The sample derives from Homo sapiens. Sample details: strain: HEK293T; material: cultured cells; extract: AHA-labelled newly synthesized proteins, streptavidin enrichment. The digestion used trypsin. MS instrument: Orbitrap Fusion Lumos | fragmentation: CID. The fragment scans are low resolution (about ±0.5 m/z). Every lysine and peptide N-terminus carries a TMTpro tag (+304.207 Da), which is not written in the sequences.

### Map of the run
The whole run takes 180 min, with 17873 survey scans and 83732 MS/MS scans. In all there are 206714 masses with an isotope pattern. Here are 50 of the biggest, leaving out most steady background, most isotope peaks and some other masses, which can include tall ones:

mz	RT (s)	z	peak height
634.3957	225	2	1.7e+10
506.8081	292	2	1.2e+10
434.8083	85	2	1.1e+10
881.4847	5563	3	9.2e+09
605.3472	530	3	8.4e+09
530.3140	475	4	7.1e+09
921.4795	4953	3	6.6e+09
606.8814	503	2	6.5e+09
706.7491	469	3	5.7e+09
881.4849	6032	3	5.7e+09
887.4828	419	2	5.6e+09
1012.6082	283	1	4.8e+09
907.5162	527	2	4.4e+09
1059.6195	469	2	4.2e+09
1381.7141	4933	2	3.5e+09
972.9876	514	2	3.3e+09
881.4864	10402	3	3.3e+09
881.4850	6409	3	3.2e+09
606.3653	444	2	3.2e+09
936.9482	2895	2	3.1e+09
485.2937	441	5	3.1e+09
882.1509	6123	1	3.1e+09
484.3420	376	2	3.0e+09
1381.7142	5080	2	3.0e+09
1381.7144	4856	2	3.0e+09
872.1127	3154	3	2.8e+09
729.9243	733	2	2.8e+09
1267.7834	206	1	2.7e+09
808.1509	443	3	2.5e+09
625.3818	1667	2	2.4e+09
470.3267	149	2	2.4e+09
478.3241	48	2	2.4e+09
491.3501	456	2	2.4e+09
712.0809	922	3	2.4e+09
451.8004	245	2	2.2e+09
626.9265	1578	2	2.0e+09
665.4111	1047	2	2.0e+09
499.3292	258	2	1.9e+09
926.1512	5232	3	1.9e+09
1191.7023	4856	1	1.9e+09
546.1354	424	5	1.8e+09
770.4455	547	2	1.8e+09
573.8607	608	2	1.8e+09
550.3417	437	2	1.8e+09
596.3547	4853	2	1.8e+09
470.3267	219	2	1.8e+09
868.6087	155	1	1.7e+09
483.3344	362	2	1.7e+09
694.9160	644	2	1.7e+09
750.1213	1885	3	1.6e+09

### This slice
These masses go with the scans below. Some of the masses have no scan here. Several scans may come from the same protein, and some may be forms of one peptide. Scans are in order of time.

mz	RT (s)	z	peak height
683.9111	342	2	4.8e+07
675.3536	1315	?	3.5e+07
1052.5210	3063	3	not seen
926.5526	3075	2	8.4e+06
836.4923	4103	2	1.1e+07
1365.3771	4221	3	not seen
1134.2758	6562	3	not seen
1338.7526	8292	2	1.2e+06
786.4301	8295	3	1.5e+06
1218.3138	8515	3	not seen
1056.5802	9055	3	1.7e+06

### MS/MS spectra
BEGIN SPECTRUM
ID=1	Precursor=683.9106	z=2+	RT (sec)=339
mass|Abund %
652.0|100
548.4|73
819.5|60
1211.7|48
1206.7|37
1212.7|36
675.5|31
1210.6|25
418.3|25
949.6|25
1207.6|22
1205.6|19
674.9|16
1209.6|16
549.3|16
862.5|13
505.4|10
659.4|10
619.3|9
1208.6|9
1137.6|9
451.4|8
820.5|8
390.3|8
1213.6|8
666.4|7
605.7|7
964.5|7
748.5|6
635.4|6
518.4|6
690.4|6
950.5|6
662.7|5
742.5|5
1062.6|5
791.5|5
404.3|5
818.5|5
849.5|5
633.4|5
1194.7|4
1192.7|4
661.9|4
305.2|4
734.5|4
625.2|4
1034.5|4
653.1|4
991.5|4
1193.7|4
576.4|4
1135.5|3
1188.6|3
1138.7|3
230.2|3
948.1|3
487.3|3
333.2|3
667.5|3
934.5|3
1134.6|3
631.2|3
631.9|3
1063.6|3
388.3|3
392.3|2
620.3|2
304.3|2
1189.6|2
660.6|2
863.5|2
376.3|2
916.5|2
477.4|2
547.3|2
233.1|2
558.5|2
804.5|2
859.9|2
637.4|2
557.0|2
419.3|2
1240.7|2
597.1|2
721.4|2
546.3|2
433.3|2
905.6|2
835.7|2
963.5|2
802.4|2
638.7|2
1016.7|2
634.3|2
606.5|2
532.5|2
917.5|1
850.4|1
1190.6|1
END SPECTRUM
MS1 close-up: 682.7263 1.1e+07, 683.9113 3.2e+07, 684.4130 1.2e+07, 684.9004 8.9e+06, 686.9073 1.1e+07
Marked peaks: nothing assigned
Best candidate: unknown

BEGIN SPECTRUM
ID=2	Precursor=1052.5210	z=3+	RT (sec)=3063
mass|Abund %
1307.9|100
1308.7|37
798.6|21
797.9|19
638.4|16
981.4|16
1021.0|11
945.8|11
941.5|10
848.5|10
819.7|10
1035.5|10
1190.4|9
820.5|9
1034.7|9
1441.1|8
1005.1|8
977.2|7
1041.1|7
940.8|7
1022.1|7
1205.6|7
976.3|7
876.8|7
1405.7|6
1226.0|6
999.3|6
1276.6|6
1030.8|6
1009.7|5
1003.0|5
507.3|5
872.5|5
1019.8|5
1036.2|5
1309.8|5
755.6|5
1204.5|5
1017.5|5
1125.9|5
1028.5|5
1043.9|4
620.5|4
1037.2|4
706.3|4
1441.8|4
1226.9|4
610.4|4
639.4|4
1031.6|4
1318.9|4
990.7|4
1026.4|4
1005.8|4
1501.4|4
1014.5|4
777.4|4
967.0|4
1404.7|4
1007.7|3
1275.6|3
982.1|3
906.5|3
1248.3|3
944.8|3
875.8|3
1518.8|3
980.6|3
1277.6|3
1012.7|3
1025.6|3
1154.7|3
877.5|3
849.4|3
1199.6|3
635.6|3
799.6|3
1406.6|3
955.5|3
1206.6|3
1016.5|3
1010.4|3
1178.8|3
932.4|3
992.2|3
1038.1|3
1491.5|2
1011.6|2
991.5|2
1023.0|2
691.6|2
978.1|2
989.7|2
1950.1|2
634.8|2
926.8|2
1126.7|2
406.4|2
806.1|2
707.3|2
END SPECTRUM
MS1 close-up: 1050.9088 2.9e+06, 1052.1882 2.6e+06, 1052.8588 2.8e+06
Marked peaks: a1 = 406.4, y12 2+ = 638.4, y6 = 706.3, y6 M+1 = 707.3, y7 = 777.4, b4 = 798.6, b4 M+1 = 799.6, b12 2+ = 819.7, y8 = 906.5, b16 2+ = 1005.1, y9-H2O = 1016.5, y9-NH3 = 1017.5, y9 = 1034.7, b19 2+ = 1190.4, y11 = 1204.5, y23 2+ = 1248.3, y12 = 1275.6, y13 = 1404.7, b24 2+ = 1441.1
Best candidate: EQVHQGGVELQQ(+0.98)LEAGLQEAGEEDTR
Match confidence: less likely
Close rivals: EQVHQGGVELQ(+0.98)QLEAGLQEAGEEDTR (less likely); EQVHQGGVELQQLEAGLQ(+0.98)EAGEEDTR (less likely); EQVHQ(+0.98)GGVELQQLEAGLQEAGEEDTR (less likely)
Source protein: Kinetochore protein Spc24 (SPC24, Q8NBT2), if the peptide is right

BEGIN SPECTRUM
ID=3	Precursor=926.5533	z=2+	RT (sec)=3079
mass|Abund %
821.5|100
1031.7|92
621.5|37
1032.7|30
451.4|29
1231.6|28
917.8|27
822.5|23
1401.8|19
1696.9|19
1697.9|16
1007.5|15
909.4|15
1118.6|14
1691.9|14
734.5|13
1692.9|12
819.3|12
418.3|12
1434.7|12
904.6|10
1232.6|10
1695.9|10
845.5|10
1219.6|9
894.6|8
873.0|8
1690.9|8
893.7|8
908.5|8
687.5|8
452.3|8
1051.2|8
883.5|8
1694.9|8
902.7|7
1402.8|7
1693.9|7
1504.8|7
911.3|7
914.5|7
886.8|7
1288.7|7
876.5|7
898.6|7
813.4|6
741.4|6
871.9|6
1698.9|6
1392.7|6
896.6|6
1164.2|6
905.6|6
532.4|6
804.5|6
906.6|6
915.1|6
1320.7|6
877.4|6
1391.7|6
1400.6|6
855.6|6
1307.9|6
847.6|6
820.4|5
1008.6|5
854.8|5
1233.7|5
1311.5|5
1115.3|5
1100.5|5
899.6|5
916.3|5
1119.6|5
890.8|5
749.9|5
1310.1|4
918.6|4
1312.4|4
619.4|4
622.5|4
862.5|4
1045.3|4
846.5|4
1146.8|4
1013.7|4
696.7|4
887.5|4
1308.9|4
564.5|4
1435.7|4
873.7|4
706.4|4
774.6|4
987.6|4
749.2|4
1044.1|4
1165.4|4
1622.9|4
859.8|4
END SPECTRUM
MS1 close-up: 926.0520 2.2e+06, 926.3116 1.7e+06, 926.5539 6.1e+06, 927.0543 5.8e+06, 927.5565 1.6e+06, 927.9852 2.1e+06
Marked peaks: b1 = 418.3, y1 = 451.4, y1 M+1 = 452.3, b2 = 532.4, y2 = 564.5, b3 = 619.4, y3 = 621.5, y3 M+1 = 622.5, b4 = 706.4, y4 = 734.5, b5-NH3 = 804.5, b5 = 821.5, b5 M+1 = 822.5, y5 = 847.6, prec-H2O 2+ = 917.8, b7-H2O = 987.6, y7-H2O = 1013.7, y7 = 1031.7, y7 M+1 = 1032.7, b8-H2O = 1100.5, b8 = 1118.6, b8 M+1 = 1119.6, y8 = 1146.8, b9 = 1231.6, b9 M+1 = 1232.6, b10 = 1288.7, y10 = 1320.7, b11 = 1401.8, b11 M+1 = 1402.8, y11 = 1434.7, y11 M+1 = 1435.7
Best candidate: LNSSDPSLIGLK
Match confidence: almost certain
Source protein: Probable ATP-dependent RNA helicase DDX20 (DDX20, Q9UHI6)

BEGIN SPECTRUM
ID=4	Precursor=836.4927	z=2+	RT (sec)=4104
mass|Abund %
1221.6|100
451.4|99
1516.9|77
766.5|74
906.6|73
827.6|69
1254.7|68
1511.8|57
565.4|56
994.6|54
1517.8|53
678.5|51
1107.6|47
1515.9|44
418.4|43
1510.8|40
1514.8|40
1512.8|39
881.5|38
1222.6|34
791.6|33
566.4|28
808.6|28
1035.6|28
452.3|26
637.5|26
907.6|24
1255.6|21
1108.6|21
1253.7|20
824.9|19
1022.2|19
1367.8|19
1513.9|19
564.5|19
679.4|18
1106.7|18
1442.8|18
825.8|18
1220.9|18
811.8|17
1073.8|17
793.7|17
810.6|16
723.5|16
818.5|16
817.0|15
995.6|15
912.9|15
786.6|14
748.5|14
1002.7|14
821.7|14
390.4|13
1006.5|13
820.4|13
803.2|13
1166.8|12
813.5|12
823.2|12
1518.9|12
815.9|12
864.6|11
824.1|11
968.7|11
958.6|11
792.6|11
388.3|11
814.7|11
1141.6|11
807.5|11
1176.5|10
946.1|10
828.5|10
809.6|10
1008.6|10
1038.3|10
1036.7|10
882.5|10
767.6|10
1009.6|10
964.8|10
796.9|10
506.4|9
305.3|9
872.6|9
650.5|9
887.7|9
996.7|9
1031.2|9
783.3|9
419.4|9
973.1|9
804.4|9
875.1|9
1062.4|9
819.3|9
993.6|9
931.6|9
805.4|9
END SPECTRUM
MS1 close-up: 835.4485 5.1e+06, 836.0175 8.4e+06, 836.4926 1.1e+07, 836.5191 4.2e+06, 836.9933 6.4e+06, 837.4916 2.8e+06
Marked peaks: a1 = 390.4, b1 = 418.4, b1 M+1 = 419.4, y1 = 451.4, y1 M+1 = 452.3, b2 = 565.4, y2 = 566.4, y3 = 637.5, a3 = 650.5, b3 = 678.5, b3 M+1 = 679.4, y4-H2O = 748.5, y4 = 766.5, y4 M+1 = 767.6, b4 = 791.6, b4 M+1 = 792.6, prec-H2O 2+ = 827.6, y5 = 881.5, y5 M+1 = 882.5, b5 = 906.6, b5 M+1 = 907.6, y6 = 994.6, y6 M+1 = 995.6, b6 = 1035.6, b6 M+1 = 1036.7, b7 = 1106.7, y7 = 1107.6, y7 M+1 = 1108.6, b8 = 1221.6, b8 M+1 = 1222.6, y8 = 1254.7, y8 M+1 = 1255.6
Best candidate: LFILDEADK
Match confidence: almost certain
Source protein: Probable ATP-dependent RNA helicase DDX20 (DDX20, Q9UHI6)

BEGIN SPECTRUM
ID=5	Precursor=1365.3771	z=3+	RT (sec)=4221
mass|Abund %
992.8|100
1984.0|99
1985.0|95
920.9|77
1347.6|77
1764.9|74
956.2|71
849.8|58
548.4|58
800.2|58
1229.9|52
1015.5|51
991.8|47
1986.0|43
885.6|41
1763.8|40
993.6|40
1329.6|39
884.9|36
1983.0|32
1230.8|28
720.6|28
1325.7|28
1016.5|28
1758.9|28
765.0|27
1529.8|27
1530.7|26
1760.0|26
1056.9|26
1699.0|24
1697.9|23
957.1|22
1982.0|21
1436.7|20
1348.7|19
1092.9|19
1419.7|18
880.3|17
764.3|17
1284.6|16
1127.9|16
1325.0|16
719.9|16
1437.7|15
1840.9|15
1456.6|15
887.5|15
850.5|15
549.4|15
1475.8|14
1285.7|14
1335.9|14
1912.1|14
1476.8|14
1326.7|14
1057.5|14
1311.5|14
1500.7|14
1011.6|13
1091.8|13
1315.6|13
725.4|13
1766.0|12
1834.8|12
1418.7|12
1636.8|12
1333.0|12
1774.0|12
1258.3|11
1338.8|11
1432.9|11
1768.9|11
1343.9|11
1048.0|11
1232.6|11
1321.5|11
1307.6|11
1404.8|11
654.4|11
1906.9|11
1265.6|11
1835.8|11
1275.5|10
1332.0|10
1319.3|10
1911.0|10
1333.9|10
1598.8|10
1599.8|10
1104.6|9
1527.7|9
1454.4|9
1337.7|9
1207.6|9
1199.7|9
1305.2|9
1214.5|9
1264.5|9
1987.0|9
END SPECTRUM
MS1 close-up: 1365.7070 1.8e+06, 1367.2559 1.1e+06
Marked peaks: y2 = 548.4, y2 M+1 = 549.4, y4 = 720.6, b14 2+ = 884.9, b4 = 887.5, b16 2+ = 956.2, b17 2+ = 991.8, y15 2+ = 992.8, y6 = 1011.6, b5 = 1015.5, b5 M+1 = 1016.5, y16 2+ = 1056.9, b19 2+ = 1104.6, y18 2+ = 1127.9, b21-H2O 2+ = 1207.6, b8 = 1284.6, b8 M+1 = 1285.7, y23 2+ = 1319.3, y9 = 1404.8, y10 = 1475.8, y10 M+1 = 1476.8, b11 = 1527.7, b12 = 1598.8, b12 M+1 = 1599.8, b13 = 1697.9, b13 M+1 = 1699.0, y13 = 1758.9, y13 M+1 = 1760.0, b14 = 1768.9, b16 = 1911.0, b16 M+1 = 1912.1, b17 = 1982.0, y15 = 1984.0, y15 M+1 = 1985.0
Best candidate: QYYQQPTATAAAVAAAAQPQPSVAETYYQTAPK selected as M+1
Match confidence: more likely than not
Close rivals: QYYQQ(+0.98)PTATAAAVAAAAQPQPSVAETYYQTAPK (less likely); QYYQQPTATAAAVAAAAQ(+0.98)PQPSVAETYYQTAPK (less likely)
Source protein: Zinc finger RNA-binding protein (ZFR, Q96KR1)

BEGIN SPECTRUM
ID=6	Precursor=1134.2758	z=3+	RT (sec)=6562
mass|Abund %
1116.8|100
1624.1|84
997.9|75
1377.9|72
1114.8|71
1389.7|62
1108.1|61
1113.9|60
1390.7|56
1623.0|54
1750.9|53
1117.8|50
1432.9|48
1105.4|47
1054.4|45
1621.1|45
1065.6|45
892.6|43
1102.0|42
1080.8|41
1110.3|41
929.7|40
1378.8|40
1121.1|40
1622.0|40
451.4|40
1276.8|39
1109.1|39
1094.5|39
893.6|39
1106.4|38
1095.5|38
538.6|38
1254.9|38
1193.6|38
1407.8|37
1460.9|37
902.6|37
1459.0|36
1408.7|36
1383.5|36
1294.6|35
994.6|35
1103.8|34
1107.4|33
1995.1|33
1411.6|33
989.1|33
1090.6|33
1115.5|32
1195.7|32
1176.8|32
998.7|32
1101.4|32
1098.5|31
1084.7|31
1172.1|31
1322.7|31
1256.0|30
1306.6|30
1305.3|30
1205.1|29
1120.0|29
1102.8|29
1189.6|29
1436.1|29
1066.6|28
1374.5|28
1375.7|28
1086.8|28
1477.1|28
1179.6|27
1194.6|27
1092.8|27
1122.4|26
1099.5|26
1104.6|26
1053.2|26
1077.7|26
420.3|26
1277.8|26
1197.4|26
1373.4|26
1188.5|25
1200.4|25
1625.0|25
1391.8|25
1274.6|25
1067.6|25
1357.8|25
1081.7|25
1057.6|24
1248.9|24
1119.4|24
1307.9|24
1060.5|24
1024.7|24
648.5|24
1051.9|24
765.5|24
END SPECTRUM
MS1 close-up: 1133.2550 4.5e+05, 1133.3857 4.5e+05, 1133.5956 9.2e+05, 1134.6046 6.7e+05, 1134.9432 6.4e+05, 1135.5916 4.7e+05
Marked peaks: y1 = 451.4, y2 = 538.6, b3 = 648.5, y4 = 765.5, b5 = 892.6, y5 = 902.6, y15 2+ = 997.9, y16 2+ = 1054.4, y6 = 1065.6, y6 M+1 = 1066.6, b7 = 1094.5, b8 = 1193.6, b8 M+1 = 1194.6, y19 2+ = 1205.1, b9 = 1294.6, y8 = 1306.6, y9 = 1377.9, y9 M+1 = 1378.8, b10 = 1407.8, b10 M+1 = 1408.7, y10 = 1477.1
Best candidate: EVDEDTTVTIPSAVYVAQLYHQVSK
Match confidence: almost certain
Source protein: Kinetochore protein Spc24 (SPC24, Q8NBT2)

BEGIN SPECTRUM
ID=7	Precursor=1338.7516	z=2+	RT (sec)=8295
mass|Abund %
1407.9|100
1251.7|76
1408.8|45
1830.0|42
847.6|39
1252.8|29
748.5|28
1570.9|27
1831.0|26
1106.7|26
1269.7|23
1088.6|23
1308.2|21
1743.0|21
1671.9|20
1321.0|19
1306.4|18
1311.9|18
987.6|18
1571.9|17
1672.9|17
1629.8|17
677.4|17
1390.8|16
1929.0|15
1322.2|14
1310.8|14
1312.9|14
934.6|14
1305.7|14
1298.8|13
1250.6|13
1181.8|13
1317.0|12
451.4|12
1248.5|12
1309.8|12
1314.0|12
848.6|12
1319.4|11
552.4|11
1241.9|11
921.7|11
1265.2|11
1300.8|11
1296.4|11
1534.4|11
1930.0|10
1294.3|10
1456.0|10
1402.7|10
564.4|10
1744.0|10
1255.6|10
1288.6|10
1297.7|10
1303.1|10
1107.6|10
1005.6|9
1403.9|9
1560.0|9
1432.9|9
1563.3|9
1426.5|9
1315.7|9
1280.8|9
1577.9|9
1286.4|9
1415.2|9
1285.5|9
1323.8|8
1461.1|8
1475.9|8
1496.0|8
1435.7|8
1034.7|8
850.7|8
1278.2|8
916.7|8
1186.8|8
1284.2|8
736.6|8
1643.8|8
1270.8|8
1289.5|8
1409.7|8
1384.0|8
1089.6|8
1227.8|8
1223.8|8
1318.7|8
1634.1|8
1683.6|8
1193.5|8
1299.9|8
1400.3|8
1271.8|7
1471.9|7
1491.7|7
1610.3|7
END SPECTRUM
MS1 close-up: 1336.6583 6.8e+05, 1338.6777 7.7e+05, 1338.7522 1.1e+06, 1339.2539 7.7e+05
Marked peaks: y1 = 451.4, y2 = 552.4, b2 = 564.4, b3 = 677.4, y4 = 736.6, b4 = 748.5, b5 = 847.6, b5 M+1 = 848.6, y5 = 850.7, b6-H2O = 916.7, y6 = 921.7, b6 = 934.6, b7-H2O = 987.6, b7 = 1005.6, y7 = 1034.7, b8-H2O = 1088.6, b8 = 1106.7, b8 M+1 = 1107.6, y8 = 1181.8, b9-H2O = 1251.7, b9-H2O M+1 = 1252.8, b9 = 1269.7, b9 M+1 = 1270.8, y9 = 1310.8, y10-NH3 = 1390.8, y10 = 1407.9, y10 M+1 = 1408.8, y11 = 1570.9, y11 M+1 = 1571.9, y12 = 1671.9, y12 M+1 = 1672.9, y13 = 1743.0, y13 M+1 = 1744.0, y14 = 1830.0, y14 M+1 = 1831.0, y15 = 1929.0, y15 M+1 = 1930.0
Best candidate: QMLAVSATYPEFLANALTK
Match confidence: almost certain
Source protein: Probable ATP-dependent RNA helicase DDX20 (DDX20, Q9UHI6)

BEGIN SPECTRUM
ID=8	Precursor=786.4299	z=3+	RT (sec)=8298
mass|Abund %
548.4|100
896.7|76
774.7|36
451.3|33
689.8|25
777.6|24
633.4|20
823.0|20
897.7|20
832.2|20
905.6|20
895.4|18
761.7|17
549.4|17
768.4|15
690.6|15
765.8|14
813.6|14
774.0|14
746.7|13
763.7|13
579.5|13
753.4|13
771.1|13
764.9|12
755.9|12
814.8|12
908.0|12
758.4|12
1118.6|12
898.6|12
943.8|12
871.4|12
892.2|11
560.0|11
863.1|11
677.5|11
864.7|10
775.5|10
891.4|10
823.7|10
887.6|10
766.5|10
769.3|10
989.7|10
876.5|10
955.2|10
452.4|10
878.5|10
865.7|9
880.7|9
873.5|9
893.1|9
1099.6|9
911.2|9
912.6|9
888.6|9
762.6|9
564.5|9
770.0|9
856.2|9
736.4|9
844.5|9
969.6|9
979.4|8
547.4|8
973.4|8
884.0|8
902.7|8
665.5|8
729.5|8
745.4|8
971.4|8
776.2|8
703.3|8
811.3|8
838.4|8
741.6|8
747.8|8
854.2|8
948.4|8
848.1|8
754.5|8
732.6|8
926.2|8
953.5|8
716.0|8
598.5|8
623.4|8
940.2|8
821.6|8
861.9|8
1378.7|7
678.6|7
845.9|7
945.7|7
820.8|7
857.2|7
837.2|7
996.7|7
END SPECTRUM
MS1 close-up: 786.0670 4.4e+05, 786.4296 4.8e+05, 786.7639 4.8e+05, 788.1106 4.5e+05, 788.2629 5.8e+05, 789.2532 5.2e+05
Marked peaks: y1 = 451.3, y1 M+1 = 452.4, y2 = 548.4, y2 M+1 = 549.4, b7 2+ = 560.0, b8 2+ = 633.4, y3 = 677.5, b9 2+ = 689.8, y10-H2O 2+ = 732.6, y10 2+ = 741.6, b4-H2O = 745.4, b5 = 876.5, b13-H2O 2+ = 896.7, b13 2+ = 905.6, y14 2+ = 969.6, b6 = 989.7, b7 = 1118.6, b9 = 1378.7
Best candidate: DVDELLEFINSTEPK
Match confidence: almost certain
Source protein: Protein FAM193B (FAM193B, Q96PV7)

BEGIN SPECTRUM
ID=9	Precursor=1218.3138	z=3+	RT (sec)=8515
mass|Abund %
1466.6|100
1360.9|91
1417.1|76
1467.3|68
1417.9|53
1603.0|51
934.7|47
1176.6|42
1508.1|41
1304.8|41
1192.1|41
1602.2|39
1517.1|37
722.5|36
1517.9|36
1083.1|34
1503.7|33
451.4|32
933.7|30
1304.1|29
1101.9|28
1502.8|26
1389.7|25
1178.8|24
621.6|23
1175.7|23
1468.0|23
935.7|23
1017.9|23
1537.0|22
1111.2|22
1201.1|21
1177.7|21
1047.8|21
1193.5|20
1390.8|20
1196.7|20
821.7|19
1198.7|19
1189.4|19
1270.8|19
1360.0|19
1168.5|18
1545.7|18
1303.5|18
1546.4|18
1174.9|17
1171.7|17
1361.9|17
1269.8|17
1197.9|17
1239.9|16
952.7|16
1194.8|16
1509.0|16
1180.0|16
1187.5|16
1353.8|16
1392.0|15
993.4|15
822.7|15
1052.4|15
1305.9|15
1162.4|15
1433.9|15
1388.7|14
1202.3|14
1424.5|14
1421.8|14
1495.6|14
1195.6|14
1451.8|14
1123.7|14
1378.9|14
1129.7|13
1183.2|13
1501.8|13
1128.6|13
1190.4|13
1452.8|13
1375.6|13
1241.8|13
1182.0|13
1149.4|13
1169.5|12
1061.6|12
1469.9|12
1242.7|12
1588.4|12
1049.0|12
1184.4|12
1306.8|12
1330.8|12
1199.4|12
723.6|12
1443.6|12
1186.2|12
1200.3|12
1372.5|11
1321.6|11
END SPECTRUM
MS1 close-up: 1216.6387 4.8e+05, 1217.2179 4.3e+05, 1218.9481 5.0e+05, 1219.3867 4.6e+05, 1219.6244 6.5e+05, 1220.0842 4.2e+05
Marked peaks: y1 = 451.4, y3 = 621.6, y4 = 722.5, y4 M+1 = 723.6, y5 = 821.7, y6 = 934.7, y6 M+1 = 935.7, y7 = 1047.8, y7 M+1 = 1049.0, y8 = 1176.6, y8 M+1 = 1177.7, b8 = 1198.7, b9 = 1269.8, y9 = 1304.8, y9 M+1 = 1305.9, b22 2+ = 1417.1, y10 = 1433.9, b23 2+ = 1466.6, y24 2+ = 1501.8, b24 2+ = 1517.1, b26 2+ = 1602.2
Best candidate: QFAPIHAEAPEFMEMSVEQEILVTGIK
Match confidence: almost certain
Source protein: ATP synthase F(1) complex subunit beta, mitochondrial (ATP5F1B, P06576)

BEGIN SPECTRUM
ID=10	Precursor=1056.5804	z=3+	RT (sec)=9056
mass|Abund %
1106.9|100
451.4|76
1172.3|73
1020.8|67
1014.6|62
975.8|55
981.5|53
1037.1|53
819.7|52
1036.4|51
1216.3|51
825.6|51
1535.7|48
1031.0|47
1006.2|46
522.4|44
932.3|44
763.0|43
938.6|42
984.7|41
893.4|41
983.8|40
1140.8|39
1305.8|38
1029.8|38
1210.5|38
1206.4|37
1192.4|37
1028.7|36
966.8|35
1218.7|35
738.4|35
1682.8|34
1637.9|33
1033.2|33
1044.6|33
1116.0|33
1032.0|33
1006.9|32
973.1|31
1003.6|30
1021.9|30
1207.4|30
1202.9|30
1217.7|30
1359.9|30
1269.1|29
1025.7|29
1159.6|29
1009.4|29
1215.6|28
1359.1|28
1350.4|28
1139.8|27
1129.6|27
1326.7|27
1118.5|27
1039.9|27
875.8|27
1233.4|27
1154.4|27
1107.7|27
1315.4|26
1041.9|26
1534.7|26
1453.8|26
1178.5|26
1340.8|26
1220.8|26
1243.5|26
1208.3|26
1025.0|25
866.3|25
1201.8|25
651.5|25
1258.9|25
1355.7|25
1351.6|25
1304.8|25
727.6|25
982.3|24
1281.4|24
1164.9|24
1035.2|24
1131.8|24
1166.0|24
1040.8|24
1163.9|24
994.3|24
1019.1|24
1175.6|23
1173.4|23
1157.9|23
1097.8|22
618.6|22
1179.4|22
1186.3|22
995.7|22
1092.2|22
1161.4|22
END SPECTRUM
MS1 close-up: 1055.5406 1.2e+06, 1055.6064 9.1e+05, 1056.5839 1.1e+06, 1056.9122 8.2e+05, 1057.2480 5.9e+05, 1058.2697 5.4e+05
Marked peaks: y1 = 451.4, y2 = 522.4, y3 = 651.5, y4 = 738.4, b12 2+ = 763.0, b13 2+ = 819.7, y5 = 825.6, b14 2+ = 893.4, y6 = 938.6, y7 = 1009.4, b19-H2O 2+ = 1106.9, b19 2+ = 1116.0, b20 2+ = 1172.3, y20 2+ = 1202.9, b21 2+ = 1215.6, b10 = 1340.8, y24 2+ or b24 2+ = 1359.1, b11 = 1453.8, b13 = 1637.9
Best candidate: FLAAGNNYGQIAIFSLSSALSSEAK
Match confidence: highly likely
Source protein: THO complex subunit 6 (THOC6, Q86W42)

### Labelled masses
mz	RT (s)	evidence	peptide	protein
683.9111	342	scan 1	unassigned	-
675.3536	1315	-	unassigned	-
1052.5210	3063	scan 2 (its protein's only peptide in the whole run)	EQVHQGGVELQQ(+0.98)LEAGLQEAGEEDTR (only a guess)	SPC24, if the peptide is right (rests on one peptide)
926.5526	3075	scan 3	LNSSDPSLIGLK	DDX20
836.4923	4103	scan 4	LFILDEADK	DDX20
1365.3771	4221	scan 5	QYYQQPTATAAAVAAAAQPQPSVAETYYQTAPK selected as M+1 (uncertain)	ZFR
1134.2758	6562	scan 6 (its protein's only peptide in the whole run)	EVDEDTTVTIPSAVYVAQLYHQVSK	SPC24 (rests on one peptide)
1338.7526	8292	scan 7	QMLAVSATYPEFLANALTK	DDX20
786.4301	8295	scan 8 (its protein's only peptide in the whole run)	DVDELLEFINSTEPK	FAM193B (rests on one peptide)
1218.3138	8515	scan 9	QFAPIHAEAPEFMEMSVEQEILVTGIK	ATP5F1B
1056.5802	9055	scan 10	FLAAGNNYGQIAIFSLSSALSSEAK	THOC6

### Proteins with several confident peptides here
- Scans 3, 4 and 7: 3 peptides of Probable ATP-dependent RNA helicase DDX20 (DDX20, Q9UHI6). These scans cover residues 207-215, 238-256 and 266-277 of its 824 residues.